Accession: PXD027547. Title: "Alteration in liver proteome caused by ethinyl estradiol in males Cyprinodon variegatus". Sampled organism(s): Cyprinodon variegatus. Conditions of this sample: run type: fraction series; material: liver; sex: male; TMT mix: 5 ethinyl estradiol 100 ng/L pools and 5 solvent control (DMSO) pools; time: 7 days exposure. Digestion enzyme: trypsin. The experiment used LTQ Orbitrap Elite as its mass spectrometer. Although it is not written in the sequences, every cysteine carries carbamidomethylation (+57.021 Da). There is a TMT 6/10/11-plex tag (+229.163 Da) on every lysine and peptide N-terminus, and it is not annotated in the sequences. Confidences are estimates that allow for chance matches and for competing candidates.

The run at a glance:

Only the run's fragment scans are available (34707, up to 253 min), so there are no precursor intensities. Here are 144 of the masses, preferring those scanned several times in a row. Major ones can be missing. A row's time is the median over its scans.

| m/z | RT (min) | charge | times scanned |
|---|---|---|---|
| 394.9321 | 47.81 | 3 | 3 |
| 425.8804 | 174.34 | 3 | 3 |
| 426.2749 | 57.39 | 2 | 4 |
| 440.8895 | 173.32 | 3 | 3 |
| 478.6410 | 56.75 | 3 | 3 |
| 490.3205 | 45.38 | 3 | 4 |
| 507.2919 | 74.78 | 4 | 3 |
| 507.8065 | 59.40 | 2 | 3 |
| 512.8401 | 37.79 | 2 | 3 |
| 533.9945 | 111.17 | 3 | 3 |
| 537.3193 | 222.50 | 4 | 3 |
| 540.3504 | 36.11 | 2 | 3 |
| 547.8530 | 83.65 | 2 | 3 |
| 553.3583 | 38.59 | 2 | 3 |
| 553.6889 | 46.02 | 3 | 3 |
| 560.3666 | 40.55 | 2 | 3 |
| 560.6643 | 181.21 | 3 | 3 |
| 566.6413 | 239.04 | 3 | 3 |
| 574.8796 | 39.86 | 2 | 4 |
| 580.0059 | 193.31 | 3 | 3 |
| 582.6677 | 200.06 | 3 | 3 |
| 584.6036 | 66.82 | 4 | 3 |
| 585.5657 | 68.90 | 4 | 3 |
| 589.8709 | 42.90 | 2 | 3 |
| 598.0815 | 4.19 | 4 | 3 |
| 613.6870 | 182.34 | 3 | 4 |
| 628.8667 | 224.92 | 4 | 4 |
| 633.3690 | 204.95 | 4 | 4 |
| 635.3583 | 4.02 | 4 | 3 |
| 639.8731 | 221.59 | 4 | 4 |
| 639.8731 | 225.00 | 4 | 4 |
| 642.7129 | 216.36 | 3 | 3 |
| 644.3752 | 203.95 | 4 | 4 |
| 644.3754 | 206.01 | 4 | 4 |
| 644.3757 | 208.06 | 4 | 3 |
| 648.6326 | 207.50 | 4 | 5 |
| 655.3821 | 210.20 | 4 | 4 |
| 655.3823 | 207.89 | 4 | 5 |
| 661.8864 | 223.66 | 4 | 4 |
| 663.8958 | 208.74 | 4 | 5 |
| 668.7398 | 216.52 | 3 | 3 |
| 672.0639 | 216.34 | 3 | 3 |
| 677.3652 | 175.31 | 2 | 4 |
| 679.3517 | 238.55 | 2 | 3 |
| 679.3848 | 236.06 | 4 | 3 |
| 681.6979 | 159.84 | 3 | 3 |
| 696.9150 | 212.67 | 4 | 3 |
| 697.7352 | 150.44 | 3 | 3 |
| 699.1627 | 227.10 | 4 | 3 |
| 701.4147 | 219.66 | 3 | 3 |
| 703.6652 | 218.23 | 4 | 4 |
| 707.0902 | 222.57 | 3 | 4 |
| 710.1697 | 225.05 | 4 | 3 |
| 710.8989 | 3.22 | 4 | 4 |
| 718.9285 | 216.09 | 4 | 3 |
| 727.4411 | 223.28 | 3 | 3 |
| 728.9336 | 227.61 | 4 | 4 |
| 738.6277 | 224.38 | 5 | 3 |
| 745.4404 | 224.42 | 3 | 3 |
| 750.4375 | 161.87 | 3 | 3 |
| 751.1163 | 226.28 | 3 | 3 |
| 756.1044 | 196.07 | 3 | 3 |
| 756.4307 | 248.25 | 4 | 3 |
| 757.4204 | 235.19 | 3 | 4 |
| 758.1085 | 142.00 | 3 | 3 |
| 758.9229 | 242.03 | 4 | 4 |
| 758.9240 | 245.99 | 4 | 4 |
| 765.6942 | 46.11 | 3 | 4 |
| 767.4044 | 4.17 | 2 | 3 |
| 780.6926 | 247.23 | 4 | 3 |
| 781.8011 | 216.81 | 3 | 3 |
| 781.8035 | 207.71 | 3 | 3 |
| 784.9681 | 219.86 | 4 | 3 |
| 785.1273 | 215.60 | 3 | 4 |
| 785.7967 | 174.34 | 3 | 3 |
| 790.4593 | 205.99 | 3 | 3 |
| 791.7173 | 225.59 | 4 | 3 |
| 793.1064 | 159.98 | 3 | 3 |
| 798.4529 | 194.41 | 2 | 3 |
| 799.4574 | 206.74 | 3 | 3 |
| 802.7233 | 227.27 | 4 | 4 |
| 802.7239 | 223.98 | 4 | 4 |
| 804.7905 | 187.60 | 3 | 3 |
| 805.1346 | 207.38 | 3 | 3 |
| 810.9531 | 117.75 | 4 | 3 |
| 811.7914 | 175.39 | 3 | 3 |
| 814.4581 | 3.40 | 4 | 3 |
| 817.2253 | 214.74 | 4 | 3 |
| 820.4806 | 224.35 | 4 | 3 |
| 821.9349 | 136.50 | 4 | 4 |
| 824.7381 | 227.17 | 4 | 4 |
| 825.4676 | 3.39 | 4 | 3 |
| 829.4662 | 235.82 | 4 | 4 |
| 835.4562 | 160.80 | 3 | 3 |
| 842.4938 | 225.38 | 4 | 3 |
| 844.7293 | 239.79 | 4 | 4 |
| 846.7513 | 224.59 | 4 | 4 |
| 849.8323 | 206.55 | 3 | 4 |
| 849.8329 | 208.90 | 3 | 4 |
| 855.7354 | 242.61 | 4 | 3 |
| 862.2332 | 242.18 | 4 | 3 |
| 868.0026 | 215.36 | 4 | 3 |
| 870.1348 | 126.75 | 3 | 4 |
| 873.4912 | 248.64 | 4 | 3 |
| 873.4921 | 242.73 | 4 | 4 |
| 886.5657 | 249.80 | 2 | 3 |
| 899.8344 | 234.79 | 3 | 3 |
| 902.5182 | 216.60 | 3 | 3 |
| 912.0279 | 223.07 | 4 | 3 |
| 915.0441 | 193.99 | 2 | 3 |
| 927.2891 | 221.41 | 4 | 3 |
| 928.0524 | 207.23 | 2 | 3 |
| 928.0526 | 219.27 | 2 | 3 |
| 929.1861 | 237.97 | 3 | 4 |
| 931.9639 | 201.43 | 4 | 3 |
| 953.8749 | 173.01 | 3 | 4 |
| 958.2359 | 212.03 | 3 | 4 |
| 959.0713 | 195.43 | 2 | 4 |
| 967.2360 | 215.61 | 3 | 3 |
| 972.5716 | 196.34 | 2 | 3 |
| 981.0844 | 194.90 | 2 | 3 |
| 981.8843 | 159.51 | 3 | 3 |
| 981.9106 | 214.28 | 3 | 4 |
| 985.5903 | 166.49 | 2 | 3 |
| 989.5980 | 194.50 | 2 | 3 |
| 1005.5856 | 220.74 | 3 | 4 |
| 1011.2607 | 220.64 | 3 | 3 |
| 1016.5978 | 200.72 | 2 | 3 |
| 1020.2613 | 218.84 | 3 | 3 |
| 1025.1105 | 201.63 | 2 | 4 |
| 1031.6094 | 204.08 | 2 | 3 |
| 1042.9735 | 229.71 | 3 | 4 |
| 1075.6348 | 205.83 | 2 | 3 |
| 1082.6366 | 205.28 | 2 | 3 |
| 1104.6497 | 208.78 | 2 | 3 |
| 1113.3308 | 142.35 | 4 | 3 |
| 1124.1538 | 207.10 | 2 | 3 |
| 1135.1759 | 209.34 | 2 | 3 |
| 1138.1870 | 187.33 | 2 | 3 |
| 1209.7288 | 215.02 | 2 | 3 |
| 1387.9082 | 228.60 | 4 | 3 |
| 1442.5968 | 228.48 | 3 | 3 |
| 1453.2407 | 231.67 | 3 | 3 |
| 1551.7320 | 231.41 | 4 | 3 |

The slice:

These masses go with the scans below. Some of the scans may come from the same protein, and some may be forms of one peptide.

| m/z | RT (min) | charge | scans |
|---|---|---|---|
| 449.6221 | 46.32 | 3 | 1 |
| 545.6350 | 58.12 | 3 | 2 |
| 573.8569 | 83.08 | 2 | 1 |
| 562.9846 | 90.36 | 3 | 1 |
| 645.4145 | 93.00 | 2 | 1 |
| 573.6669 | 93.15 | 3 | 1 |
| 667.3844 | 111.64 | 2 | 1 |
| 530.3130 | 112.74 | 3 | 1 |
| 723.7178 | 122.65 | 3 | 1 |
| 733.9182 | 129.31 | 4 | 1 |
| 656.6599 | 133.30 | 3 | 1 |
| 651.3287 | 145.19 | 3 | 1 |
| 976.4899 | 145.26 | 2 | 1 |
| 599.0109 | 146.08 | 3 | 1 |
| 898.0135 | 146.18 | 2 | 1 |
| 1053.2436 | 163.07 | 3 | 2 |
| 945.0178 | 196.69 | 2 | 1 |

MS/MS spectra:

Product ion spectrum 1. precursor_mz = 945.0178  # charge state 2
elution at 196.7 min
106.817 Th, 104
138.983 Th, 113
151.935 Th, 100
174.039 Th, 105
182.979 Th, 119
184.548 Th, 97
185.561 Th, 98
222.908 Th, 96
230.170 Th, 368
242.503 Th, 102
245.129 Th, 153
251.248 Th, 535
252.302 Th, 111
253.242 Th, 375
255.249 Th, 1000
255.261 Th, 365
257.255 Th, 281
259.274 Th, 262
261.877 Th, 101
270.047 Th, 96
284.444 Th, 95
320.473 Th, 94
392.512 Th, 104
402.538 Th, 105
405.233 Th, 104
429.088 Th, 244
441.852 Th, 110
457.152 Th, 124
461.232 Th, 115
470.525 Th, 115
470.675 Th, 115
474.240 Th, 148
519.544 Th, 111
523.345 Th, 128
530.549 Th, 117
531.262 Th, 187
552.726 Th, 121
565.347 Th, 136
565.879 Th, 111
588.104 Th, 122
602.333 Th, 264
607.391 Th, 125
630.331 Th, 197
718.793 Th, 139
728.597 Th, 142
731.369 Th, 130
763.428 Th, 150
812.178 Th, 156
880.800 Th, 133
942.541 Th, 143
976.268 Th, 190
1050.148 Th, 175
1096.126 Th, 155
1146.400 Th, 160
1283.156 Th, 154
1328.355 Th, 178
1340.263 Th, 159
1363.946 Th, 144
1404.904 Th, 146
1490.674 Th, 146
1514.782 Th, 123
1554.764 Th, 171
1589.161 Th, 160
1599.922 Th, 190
Interpretation: EDGVTPFMLFFK
Match probability: 90%
Source protein: Translationally-controlled tumor protein homolog (A0A3Q2D464)
Annotation:
230.170: intact tag
474.240: b2
523.345: y2
531.262: b3
602.333: a4
630.331: b4

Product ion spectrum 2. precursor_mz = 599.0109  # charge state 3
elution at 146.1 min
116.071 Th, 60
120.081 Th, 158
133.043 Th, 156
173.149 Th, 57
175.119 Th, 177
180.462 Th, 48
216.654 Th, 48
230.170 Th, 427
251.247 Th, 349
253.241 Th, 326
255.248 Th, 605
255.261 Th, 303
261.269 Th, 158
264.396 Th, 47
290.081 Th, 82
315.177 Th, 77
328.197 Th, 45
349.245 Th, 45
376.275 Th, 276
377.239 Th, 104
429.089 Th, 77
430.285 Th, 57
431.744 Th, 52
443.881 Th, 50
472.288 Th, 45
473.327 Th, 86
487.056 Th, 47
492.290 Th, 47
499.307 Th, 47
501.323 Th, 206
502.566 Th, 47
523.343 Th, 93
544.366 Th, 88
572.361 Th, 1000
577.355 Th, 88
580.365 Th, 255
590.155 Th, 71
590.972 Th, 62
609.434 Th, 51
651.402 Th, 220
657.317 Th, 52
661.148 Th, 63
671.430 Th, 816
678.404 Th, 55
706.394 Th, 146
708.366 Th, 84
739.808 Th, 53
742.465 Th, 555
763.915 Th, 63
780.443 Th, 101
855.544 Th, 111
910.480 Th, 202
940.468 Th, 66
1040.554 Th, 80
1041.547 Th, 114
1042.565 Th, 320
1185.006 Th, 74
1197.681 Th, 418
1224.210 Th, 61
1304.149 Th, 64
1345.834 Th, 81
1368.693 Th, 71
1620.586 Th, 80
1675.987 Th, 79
Interpretation: LSAAVALCEAGFK
Match probability: 99%
Source protein: Valine--tRNA ligase (A0A3Q2DI65)
Annotation:
120.081: F immonium
133.043: C(cam) immonium
230.170: intact tag
376.275: y1
430.285: b2
473.327: a3
501.323: b3
523.343: y2
544.366: a4
572.361: b4
580.365: y3
651.402: y4
671.430: b5
742.465: b6
780.443: y5
855.544: b7
940.468: y6

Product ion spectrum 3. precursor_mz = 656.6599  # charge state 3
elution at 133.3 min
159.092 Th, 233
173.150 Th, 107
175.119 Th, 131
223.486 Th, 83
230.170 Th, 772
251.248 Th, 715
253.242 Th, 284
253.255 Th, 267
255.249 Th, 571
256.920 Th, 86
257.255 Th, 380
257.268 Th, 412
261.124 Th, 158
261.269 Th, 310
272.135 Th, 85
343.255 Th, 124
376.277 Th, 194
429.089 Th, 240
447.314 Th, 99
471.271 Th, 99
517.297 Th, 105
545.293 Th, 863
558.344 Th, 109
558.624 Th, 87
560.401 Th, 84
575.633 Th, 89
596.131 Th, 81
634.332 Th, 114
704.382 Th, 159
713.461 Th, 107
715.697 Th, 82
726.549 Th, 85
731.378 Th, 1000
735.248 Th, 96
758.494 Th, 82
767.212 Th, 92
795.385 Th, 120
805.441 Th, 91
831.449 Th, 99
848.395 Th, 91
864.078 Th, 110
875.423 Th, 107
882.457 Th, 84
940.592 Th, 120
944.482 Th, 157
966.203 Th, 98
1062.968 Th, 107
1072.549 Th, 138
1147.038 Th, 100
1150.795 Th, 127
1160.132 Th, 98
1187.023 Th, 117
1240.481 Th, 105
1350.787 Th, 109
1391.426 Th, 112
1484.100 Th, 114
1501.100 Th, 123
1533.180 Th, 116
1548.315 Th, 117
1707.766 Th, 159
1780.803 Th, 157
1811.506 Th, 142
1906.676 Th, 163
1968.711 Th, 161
Interpretation: WEWVNQTPYVM[+15.9949]NR
Match probability: 99%
Source protein: C-type lectin domain family 10 member A-like (A0A3Q2CYV5)
Annotation:
159.092: W immonium
175.119: y1
230.170: intact tag
272.135: y2-NH3
471.271: y4-CH4SO
517.297: a2
545.293: b2
634.332: y5-CH4SO
731.378: b3
795.385: y6
944.482: b5
1072.549: b6

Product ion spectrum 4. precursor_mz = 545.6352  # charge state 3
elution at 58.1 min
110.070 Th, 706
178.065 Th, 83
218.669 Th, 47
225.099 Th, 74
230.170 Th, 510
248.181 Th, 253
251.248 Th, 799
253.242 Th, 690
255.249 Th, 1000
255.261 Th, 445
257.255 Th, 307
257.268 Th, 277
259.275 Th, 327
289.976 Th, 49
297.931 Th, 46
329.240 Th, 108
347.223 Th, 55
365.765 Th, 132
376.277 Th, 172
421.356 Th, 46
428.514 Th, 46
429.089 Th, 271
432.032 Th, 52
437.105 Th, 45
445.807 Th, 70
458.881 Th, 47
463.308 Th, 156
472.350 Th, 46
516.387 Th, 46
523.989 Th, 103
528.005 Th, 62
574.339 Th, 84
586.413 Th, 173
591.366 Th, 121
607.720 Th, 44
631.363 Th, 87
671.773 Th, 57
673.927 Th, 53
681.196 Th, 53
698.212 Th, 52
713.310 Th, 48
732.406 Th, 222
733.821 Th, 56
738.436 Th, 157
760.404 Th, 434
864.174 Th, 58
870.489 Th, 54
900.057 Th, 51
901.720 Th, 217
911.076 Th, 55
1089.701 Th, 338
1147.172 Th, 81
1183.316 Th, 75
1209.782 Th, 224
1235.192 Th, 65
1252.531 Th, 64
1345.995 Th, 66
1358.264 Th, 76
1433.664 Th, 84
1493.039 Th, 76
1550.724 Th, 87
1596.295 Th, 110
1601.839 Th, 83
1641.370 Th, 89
Interpretation: VSGTGEHFQSK
Match probability: 99%
Source protein: NADH dehydrogenase [ubiquinone] 1 alpha subcomplex subunit 1 (A0A3Q2CFH0)
Annotation:
110.070: H immonium
230.170: intact tag
329.240: b1
376.277: y1
463.308: y2
574.339: b4
591.366: y3
631.363: b5
732.406: a6
738.436: y4
760.404: b6

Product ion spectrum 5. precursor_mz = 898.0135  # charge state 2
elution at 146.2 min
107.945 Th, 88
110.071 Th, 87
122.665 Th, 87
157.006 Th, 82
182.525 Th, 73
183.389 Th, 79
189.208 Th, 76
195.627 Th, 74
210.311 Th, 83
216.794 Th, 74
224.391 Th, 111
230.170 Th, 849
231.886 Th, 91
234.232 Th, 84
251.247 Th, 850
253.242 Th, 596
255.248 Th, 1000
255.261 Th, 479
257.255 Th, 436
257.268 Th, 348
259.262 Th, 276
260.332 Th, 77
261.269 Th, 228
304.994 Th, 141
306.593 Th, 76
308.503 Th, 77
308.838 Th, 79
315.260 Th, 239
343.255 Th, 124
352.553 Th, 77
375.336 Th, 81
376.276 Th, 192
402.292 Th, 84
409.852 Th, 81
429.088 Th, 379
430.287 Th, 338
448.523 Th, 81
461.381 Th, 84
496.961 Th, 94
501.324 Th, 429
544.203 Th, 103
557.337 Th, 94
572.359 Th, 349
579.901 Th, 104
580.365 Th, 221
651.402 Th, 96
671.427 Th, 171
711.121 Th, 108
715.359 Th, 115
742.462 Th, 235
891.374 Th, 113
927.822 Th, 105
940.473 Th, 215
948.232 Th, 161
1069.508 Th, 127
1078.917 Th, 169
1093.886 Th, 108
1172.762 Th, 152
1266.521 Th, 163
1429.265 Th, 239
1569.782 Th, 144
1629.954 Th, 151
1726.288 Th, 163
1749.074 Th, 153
The same neutral mass as scan 2, at another charge and at about the same time. The peaks in common include scan 2's b3, b4, b5, b6, y1, y3, y4 and y6.
Interpretation: LSAAVALCEAGFK
Match probability: 99%
Source protein: Valine--tRNA ligase (A0A3Q2DI65)
Annotation:
230.170: intact tag
315.260: a1
343.255: b1
376.276: y1
402.292: a2
430.287: b2
501.324: b3
572.359: b4
580.365: y3
651.402: y4
671.427: b5
742.462: b6
940.473: y6

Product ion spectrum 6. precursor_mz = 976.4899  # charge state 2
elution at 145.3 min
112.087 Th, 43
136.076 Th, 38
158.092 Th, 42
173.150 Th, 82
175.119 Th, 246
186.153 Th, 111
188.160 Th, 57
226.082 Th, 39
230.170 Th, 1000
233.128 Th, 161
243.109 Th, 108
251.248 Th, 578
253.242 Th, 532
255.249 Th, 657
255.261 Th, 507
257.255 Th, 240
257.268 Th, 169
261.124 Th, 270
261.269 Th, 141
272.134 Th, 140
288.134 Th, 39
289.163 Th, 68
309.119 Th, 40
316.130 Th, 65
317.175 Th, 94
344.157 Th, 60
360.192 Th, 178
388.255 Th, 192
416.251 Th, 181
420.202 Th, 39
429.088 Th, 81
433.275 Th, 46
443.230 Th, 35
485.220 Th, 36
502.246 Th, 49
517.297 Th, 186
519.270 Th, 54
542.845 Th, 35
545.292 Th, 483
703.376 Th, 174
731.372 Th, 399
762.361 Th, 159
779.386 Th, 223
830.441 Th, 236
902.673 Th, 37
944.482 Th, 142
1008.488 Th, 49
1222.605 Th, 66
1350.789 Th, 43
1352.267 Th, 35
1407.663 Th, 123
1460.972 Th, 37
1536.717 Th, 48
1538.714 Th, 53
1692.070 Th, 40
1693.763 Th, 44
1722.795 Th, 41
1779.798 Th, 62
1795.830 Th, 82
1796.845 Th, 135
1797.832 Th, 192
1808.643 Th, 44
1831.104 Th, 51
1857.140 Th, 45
Against scan 3, this peptide measures about 15.99 Da lighter. The peaks in common include scan 3's b2, b3, b5 and y1. Shifted by that mass: that scan's y6 to 779.386.
Interpretation: WEWVNQTPYVMNR
Match probability: 99%
Source protein: C-type lectin domain family 10 member A-like (A0A3Q2CYV5)
Annotation:
112.087: R-NH3 immonium
136.076: Y immonium
158.092: y1-NH3
175.119: y1
230.170: intact tag
272.134: y2-NH3
289.163: y2
344.157: internal-NQT
360.192: internal-PYV
388.255: a1
416.251: b1
420.202: y3
502.246: y4-NH3
517.297: a2
519.270: y4
545.292: b2
703.376: a3
731.372: b3
762.361: y6-NH3
779.386: y6
830.441: b4
944.482: b5
1008.488: y8
1536.717: y12

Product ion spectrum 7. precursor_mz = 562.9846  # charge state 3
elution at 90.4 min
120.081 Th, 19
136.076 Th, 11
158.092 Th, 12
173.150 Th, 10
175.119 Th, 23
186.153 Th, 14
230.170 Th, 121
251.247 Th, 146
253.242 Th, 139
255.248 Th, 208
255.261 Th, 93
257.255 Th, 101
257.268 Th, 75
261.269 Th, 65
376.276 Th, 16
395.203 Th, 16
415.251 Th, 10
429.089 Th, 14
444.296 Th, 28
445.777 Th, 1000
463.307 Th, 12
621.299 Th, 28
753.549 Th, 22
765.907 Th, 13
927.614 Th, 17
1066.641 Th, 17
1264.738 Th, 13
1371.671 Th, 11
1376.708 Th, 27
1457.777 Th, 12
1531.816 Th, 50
Interpretation: QGFFKPEYGR
Match probability: 90%
Source protein: Valine--tRNA ligase (A0A3Q2DI65)
Annotation:
120.081: F immonium
136.076: Y immonium
158.092: y1-NH3
175.119: y1
230.170: intact tag
395.203: y3
415.251: b2
621.299: y5
1066.641: b5

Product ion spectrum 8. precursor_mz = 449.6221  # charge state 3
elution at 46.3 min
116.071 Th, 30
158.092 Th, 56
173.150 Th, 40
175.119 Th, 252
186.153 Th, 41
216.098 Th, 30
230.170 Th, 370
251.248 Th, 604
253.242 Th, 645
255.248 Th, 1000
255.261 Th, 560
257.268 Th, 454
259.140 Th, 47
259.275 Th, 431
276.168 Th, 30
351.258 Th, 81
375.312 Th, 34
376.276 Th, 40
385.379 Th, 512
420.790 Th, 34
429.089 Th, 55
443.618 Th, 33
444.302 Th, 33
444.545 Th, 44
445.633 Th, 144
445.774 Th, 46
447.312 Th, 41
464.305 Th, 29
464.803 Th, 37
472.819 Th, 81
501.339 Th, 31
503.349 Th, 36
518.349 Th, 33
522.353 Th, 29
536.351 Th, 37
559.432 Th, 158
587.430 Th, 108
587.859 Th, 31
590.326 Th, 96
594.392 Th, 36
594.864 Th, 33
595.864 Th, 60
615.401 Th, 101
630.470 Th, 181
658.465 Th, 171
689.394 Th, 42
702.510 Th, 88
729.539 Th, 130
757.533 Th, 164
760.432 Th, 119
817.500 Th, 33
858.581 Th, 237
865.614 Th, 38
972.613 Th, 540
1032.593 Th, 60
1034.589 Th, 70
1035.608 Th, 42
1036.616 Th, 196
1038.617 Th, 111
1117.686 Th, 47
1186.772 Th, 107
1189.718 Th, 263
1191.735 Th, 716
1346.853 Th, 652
Interpretation: KAVTNVTR
Match probability: 99%
Source protein: Valine--tRNA ligase (A0A3Q2DI65)
Annotation:
158.092: y1-NH3
175.119: y1
230.170: intact tag
259.140: y2-NH3
276.168: y2
420.790: b4-H2O++
443.618: precursor-H2O+++
536.351: b6++
559.432: a1
587.430: b1
590.326: y5
630.470: a2
658.465: b2
689.394: y6
729.539: a3
757.533: b3
760.432: y7
858.581: b4
1346.853: precursor

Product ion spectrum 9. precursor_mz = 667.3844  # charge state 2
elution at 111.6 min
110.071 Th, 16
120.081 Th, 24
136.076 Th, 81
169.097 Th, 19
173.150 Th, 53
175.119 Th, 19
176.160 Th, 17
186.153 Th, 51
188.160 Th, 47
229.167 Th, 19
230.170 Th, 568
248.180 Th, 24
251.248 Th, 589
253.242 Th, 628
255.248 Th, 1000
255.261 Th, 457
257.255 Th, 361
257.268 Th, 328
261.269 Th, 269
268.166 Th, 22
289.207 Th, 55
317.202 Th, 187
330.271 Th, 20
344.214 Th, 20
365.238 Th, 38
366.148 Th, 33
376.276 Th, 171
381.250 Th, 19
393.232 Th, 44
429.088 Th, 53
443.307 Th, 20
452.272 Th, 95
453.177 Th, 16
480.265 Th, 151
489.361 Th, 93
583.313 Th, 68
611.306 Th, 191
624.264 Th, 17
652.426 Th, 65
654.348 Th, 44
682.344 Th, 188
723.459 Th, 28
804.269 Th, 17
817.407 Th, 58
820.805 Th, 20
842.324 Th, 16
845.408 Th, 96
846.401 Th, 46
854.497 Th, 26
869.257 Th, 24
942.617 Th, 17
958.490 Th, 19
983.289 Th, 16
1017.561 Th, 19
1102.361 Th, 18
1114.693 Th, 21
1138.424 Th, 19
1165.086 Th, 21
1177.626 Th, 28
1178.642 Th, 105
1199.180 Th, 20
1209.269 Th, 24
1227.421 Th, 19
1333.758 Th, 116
Interpretation: SYMAYIK
Match probability: 99%
Source protein: Translationally-controlled tumor protein homolog (A0A3Q2D464)
Annotation:
136.076: Y immonium
230.170: intact tag
289.207: a1
317.202: b1
366.148: internal-YMA
376.276: y1
452.272: a2
480.265: b2
489.361: y2
583.313: a3
611.306: b3
652.426: y3
654.348: a4
682.344: b4
723.459: y4
817.407: a5
845.408: b5
854.497: y5
958.490: b6
1017.561: y6
1333.758: precursor

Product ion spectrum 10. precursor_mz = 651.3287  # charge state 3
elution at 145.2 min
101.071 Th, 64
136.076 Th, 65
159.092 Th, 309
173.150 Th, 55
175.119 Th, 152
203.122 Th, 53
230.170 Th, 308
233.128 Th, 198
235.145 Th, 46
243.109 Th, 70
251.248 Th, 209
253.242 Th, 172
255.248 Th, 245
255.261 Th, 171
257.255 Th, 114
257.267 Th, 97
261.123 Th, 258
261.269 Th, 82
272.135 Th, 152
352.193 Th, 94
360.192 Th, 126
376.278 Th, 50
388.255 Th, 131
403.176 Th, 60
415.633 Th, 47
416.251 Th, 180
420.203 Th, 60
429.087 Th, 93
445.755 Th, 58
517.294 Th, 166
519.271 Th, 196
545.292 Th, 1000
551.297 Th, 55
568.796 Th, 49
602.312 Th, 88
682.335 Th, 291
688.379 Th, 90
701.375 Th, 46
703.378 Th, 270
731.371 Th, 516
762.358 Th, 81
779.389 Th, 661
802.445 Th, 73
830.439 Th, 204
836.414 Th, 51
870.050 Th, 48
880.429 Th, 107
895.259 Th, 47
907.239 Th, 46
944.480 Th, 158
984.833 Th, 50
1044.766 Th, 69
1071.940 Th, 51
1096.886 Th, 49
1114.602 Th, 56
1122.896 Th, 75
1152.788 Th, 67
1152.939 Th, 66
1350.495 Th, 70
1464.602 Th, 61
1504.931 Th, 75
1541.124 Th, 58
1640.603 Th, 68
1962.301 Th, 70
The same neutral mass as scan 6, at another charge and at about the same time. Recurring here: that scan's b2, b3, b4, b5, y1, y3, y4 and y6.
Interpretation: WEWVNQTPYVMNR
Match probability: 99%
Source protein: C-type lectin domain family 10 member A-like (A0A3Q2CYV5)
Annotation:
101.071: Q immonium
136.076: Y immonium
159.092: W immonium
175.119: y1
230.170: intact tag
233.128: internal-PY-CO
243.109: internal-NQ
261.123: internal-PY
272.135: y2-NH3
360.192: internal-PYV
388.255: a1
403.176: y3-NH3
416.251: b1
420.203: y3
517.294: a2
519.271: y4
545.292: b2
682.335: y5
703.378: a3
731.371: b3
762.358: y6-NH3
779.389: y6
802.445: a4
830.439: b4
880.429: y7
944.480: b5

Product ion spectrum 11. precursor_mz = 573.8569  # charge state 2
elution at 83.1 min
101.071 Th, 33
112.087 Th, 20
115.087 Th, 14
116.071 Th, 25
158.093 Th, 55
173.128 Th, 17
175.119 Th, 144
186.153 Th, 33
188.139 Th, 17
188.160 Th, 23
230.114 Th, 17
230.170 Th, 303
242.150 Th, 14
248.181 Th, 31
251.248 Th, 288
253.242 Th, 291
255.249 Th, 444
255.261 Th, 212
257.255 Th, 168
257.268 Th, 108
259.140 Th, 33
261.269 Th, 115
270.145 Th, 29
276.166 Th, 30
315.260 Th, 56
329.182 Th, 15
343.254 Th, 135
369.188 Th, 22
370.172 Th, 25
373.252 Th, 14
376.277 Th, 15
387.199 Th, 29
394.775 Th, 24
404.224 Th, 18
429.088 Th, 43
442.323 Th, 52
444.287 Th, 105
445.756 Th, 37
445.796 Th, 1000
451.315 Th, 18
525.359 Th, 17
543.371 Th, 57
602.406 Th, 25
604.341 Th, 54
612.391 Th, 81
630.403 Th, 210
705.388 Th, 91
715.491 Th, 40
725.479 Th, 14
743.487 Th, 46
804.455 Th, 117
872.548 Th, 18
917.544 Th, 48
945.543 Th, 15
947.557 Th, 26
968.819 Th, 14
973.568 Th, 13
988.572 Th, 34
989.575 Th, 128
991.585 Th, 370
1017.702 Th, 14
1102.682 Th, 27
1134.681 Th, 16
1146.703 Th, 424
Interpretation: LVTSIQTR
Match probability: 99%
Source protein: (3R)-3-hydroxyacyl-CoA dehydrogenase (A0A3Q2DX94)
Annotation:
101.071: Q immonium
112.087: R-NH3 immonium
158.093: y1-NH3
175.119: y1
230.170: intact tag
259.140: y2-NH3
276.166: y2
315.260: a1
329.182: internal-SIQ
343.254: b1
387.199: y3-NH3
404.224: y3
442.323: b2
525.359: b3-H2O
543.371: b3
602.406: a4
604.341: y5
612.391: b4-H2O
630.403: b4
705.388: y6
715.491: a5
725.479: b5-H2O
743.487: b5
804.455: y7
1146.703: precursor

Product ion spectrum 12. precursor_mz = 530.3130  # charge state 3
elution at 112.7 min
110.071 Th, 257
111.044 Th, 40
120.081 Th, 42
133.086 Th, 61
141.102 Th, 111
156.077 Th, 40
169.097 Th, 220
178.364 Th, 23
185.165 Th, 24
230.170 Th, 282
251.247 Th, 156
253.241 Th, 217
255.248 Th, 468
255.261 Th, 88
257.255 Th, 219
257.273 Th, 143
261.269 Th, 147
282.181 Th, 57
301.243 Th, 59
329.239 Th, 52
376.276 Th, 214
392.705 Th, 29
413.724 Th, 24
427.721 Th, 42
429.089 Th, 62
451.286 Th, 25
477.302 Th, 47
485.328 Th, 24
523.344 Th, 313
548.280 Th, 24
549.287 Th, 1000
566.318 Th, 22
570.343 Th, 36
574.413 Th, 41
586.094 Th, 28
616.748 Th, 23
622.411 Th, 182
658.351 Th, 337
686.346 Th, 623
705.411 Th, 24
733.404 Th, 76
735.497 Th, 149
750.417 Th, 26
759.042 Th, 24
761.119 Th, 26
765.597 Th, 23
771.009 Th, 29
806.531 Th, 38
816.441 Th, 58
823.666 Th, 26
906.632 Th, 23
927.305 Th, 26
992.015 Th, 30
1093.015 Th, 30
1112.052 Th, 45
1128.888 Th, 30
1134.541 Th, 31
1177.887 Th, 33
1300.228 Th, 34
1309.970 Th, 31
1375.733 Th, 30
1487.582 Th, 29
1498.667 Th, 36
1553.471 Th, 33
Interpretation: FGDHPALVFK
Match probability: 99%
Source protein: long-chain-fatty-acid--CoA ligase (A0A3Q2E8K7)
Annotation:
110.071: H immonium
120.081: F immonium
141.102: internal-PA-CO
169.097: internal-PA
230.170: intact tag
282.181: internal-PAL
376.276: y1
427.721: b6++
523.344: y2
549.287: b3
622.411: y3
658.351: a4
686.346: b4
735.497: y4
806.531: y5

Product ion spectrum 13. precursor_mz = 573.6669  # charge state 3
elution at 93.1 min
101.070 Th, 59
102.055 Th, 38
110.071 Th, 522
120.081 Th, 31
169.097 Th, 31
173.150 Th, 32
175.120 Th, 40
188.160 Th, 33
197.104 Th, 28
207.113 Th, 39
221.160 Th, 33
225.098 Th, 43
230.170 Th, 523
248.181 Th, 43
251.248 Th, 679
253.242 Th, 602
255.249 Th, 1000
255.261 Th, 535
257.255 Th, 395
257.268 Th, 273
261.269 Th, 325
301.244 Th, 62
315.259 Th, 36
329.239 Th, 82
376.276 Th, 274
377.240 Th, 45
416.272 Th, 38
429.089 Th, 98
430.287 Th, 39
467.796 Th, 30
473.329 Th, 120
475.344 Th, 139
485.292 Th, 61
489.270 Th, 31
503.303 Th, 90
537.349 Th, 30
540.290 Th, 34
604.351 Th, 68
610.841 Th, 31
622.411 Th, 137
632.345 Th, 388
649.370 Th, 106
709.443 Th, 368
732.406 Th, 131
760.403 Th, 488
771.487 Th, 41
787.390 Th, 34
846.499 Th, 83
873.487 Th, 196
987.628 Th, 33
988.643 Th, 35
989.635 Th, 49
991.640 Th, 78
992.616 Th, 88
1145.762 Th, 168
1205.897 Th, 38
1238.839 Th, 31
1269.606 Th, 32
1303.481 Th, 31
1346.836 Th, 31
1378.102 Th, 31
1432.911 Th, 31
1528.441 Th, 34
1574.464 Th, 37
Interpretation: VSSEQLHSFVK
Match probability: 99%
Source protein: Ubiquinol-cytochrome c reductase core protein 2a (A0A3Q2G269)
Annotation:
101.070: Q immonium
102.055: E immonium
110.071: H immonium
120.081: F immonium
230.170: intact tag
301.244: a1
329.239: b1
376.276: y1
416.272: b2
475.344: y2
485.292: b3-H2O
503.303: b3
540.290: b8-H2O++
604.351: a4
622.411: y3
632.345: b4
709.443: y4
732.406: a5
760.403: b5
846.499: y5
873.487: b6

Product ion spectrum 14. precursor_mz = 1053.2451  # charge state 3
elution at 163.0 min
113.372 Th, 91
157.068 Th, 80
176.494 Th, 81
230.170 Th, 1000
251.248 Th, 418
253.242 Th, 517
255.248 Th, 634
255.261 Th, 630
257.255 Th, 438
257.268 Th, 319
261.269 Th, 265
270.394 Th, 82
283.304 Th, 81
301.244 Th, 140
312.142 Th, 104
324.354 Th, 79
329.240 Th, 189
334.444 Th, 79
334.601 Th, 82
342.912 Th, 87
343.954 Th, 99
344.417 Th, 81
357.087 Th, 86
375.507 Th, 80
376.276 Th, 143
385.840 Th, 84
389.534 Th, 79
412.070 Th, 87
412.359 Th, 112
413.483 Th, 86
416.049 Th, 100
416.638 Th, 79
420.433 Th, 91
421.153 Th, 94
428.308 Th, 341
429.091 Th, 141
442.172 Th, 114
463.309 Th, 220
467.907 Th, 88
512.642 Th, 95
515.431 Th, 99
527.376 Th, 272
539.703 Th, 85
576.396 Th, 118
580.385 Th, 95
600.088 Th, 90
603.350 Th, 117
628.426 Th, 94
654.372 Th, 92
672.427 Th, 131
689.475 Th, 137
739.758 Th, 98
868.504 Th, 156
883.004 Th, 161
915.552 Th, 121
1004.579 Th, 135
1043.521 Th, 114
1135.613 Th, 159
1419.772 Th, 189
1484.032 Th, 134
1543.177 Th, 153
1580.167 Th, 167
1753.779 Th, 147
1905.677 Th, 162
Interpretation: VVVFQKPSCPYCVMAEDILSK
Match probability: 99%
Source protein: Glutaredoxin-1 (A0A3Q2D8X5)
Annotation:
230.170: intact tag
301.244: a1
329.240: b1
376.276: y1
421.153: internal-CPY
428.308: b2
463.309: y2
527.376: b3
576.396: y3
580.385: b6++
672.427: b8++
689.475: y4
1004.579: y7

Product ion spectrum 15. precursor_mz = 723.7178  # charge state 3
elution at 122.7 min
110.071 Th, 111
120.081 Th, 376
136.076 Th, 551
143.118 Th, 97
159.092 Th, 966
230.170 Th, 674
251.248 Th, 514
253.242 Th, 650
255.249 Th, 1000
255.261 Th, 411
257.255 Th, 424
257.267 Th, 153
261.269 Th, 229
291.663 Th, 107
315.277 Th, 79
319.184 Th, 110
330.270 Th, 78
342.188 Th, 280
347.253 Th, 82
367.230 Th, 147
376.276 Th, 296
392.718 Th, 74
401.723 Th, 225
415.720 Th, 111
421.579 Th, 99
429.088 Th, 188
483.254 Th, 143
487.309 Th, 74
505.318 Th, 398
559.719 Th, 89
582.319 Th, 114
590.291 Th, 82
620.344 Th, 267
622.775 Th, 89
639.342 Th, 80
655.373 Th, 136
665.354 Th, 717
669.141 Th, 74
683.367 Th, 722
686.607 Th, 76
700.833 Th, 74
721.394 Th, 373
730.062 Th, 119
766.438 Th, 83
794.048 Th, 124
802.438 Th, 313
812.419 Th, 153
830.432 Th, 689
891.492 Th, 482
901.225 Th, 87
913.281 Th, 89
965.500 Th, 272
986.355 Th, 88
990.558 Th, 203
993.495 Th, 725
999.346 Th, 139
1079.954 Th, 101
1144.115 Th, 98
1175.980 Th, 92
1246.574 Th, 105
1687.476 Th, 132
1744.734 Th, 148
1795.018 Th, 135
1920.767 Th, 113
Interpretation: HTGGTFYWVGLTDEK
Match probability: 99%
Source protein: C-type lectin domain family 10 member A-like (A0A3Q2CYV5)
Annotation:
110.071: H immonium
120.081: F immonium
136.076: Y immonium
159.092: W immonium
230.170: intact tag
291.663: b4++
342.188: b5++
367.230: b1
376.276: y1
415.720: b6++
487.309: y2-H2O
505.318: y2
582.319: b4
590.291: b8++
620.344: y3
655.373: a5
665.354: b5-H2O
683.367: b5
721.394: y4
802.438: a6
812.419: b6-H2O
830.432: b6
891.492: y6
965.500: a7
990.558: y7
993.495: b7

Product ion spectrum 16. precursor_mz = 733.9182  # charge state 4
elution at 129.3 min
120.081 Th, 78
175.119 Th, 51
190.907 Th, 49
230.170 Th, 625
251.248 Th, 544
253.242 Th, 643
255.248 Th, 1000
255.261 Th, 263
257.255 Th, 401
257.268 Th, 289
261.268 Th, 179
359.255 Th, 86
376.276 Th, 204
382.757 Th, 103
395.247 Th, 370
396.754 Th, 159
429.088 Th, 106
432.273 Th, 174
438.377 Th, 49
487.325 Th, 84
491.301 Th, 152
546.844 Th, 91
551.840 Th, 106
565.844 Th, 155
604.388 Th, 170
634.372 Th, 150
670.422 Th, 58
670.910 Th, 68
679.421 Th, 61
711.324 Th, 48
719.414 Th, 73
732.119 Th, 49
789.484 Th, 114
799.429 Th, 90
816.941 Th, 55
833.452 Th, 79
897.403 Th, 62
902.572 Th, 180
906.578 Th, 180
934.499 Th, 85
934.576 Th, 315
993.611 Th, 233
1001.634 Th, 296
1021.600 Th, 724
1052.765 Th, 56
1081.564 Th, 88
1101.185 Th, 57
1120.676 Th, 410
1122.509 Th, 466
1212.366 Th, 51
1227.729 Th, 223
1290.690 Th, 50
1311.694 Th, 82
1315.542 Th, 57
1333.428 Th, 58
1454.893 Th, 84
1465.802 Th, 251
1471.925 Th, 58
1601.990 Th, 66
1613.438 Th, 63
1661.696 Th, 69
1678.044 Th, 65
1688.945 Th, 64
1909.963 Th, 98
Interpretation: SKDIVEPLLKPQWYVNCR
Match probability: 90%
Source protein: Valine--tRNA ligase (A0A3Q2DI65)
Annotation:
175.119: y1
230.170: intact tag
395.247: b3++
565.844: b6++
604.388: b10+++
670.910: b8++
679.421: b12+++
711.324: y5
789.484: b3
897.403: y6
902.572: b4
1001.634: b5
1122.509: y8
1227.729: b7

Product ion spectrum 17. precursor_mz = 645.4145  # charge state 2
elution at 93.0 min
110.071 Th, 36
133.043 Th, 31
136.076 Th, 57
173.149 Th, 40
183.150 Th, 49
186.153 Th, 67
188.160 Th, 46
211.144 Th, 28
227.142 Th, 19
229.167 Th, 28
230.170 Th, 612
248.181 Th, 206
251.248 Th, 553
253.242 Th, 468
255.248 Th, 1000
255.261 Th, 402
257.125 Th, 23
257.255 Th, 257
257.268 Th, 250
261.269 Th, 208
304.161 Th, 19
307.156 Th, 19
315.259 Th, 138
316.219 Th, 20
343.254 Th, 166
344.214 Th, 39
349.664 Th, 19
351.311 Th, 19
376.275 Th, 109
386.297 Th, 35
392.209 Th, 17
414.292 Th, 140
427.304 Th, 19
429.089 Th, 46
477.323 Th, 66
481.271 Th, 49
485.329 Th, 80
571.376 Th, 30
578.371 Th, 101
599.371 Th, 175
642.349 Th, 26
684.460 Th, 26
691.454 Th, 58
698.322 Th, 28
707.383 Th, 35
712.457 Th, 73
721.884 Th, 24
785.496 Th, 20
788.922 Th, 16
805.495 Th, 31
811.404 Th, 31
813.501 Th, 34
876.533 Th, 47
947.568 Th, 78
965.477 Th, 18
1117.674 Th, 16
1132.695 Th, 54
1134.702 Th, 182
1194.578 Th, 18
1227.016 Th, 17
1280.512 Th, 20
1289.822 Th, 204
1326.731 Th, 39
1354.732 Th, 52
Interpretation: LAANLTTK
Match probability: 99%
Source protein: Ubiquinol-cytochrome c reductase core protein 2a (A0A3Q2G269)
Annotation:
230.170: intact tag
315.259: a1
343.254: b1
376.275: y1
386.297: a2
414.292: b2
477.323: y2
485.329: b3
571.376: a4
578.371: y3
599.371: b4
684.460: a5
691.454: y4
712.457: b5
805.495: y5
813.501: b6
876.533: y6
947.568: y7
1289.822: precursor

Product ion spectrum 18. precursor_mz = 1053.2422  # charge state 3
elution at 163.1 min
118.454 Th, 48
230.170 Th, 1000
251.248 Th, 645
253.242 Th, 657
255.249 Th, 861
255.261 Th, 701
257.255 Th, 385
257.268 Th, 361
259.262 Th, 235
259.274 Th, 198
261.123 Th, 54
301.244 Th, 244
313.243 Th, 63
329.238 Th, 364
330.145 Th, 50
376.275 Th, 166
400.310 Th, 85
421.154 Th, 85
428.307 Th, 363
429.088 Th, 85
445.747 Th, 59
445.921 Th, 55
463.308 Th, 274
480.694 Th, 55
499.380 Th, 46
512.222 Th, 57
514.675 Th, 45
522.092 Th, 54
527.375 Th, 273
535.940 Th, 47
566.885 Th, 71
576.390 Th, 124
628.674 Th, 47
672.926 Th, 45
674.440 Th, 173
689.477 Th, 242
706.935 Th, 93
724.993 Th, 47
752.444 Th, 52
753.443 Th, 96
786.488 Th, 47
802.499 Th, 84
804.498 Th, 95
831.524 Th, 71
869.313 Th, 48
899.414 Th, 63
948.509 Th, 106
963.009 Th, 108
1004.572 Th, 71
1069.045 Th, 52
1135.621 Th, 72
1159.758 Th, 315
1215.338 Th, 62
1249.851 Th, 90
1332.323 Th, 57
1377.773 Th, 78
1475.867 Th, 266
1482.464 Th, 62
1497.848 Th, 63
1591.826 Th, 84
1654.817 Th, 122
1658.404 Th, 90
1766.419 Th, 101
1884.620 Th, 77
Same precursor as scan 14 and at about the same time. Recurring here: that scan's b1, b2, b3, y1, y2, y3, y4 and y7.
Interpretation: VVVFQKPSCPYCVMAEDILSK
Match probability: 99%
Source protein: Glutaredoxin-1 (A0A3Q2D8X5)
Annotation:
230.170: intact tag
301.244: a1
329.238: b1
376.275: y1
400.310: a2
421.154: internal-CPY
428.307: b2
463.308: y2
499.380: a3
527.375: b3
576.390: y3
674.440: b4
689.477: y4
752.444: b9++
786.488: y5-H2O
802.499: b5
804.498: y5
899.414: y13-NH3++
1004.572: y7
1069.045: b14-NH3++
1135.621: y8
1159.758: b6
1654.817: y12

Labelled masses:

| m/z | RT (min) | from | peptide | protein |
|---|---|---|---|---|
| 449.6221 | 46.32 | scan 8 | KAVTNVTR | Valine--tRNA ligase (A0A3Q2DI65) |
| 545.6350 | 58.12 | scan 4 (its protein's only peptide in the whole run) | VSGTGEHFQSK | NADH dehydrogenase [ubiquinone] 1 alpha subcomplex subunit 1 (A0A3Q2CFH0) (rests on one peptide) |
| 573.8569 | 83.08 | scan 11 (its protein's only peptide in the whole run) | LVTSIQTR | (3R)-3-hydroxyacyl-CoA dehydrogenase (A0A3Q2DX94) (rests on one peptide) |
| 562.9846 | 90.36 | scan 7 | QGFFKPEYGR | Valine--tRNA ligase (A0A3Q2DI65) |
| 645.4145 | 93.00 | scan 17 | LAANLTTK | Ubiquinol-cytochrome c reductase core protein 2a (A0A3Q2G269) |
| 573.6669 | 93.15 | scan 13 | VSSEQLHSFVK | Ubiquinol-cytochrome c reductase core protein 2a (A0A3Q2G269) |
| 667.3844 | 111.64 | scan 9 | SYMAYIK | Translationally-controlled tumor protein homolog (A0A3Q2D464) |
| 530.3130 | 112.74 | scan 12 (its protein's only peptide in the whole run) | FGDHPALVFK | long-chain-fatty-acid--CoA ligase (A0A3Q2E8K7) (rests on one peptide) |
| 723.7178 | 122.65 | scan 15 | HTGGTFYWVGLTDEK | C-type lectin domain family 10 member A-like (A0A3Q2CYV5) |
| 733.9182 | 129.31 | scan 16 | SKDIVEPLLKPQWYVNCR | Valine--tRNA ligase (A0A3Q2DI65) |
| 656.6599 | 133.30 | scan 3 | WEWVNQTPYVM[+15.9949]NR | C-type lectin domain family 10 member A-like (A0A3Q2CYV5) |
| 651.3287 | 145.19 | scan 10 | WEWVNQTPYVMNR | C-type lectin domain family 10 member A-like (A0A3Q2CYV5) |
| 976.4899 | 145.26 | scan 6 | WEWVNQTPYVMNR | C-type lectin domain family 10 member A-like (A0A3Q2CYV5) |
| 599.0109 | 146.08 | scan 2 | LSAAVALCEAGFK | Valine--tRNA ligase (A0A3Q2DI65) |
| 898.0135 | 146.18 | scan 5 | LSAAVALCEAGFK | Valine--tRNA ligase (A0A3Q2DI65) |
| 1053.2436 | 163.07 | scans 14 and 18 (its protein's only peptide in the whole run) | VVVFQKPSCPYCVMAEDILSK | Glutaredoxin-1 (A0A3Q2D8X5) (rests on one peptide) |
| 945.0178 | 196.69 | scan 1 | EDGVTPFMLFFK | Translationally-controlled tumor protein homolog (A0A3Q2D464) |

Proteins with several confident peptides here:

- Scans 1 and 9: 2 peptides of Translationally-controlled tumor protein homolog (A0A3Q2D464). These scans cover residues 85-91 and 151-162 of its 170 residues.
- Scans 2, 5, 7, 8 and 16: 4 peptides of Valine--tRNA ligase (A0A3Q2DI65). These scans cover residues 175-182, 324-333, 672-689 and 997-1009 of its 1276 residues.
- Scans 3, 6, 10 and 15: 2 peptides of C-type lectin domain family 10 member A-like (A0A3Q2CYV5). These scans cover residues 194-208 and 212-224 of its 279 residues.
- Scans 13 and 17: 2 peptides of Ubiquinol-cytochrome c reductase core protein 2a (A0A3Q2G269). These scans cover residues 91-98 and 206-216 of its 459 residues.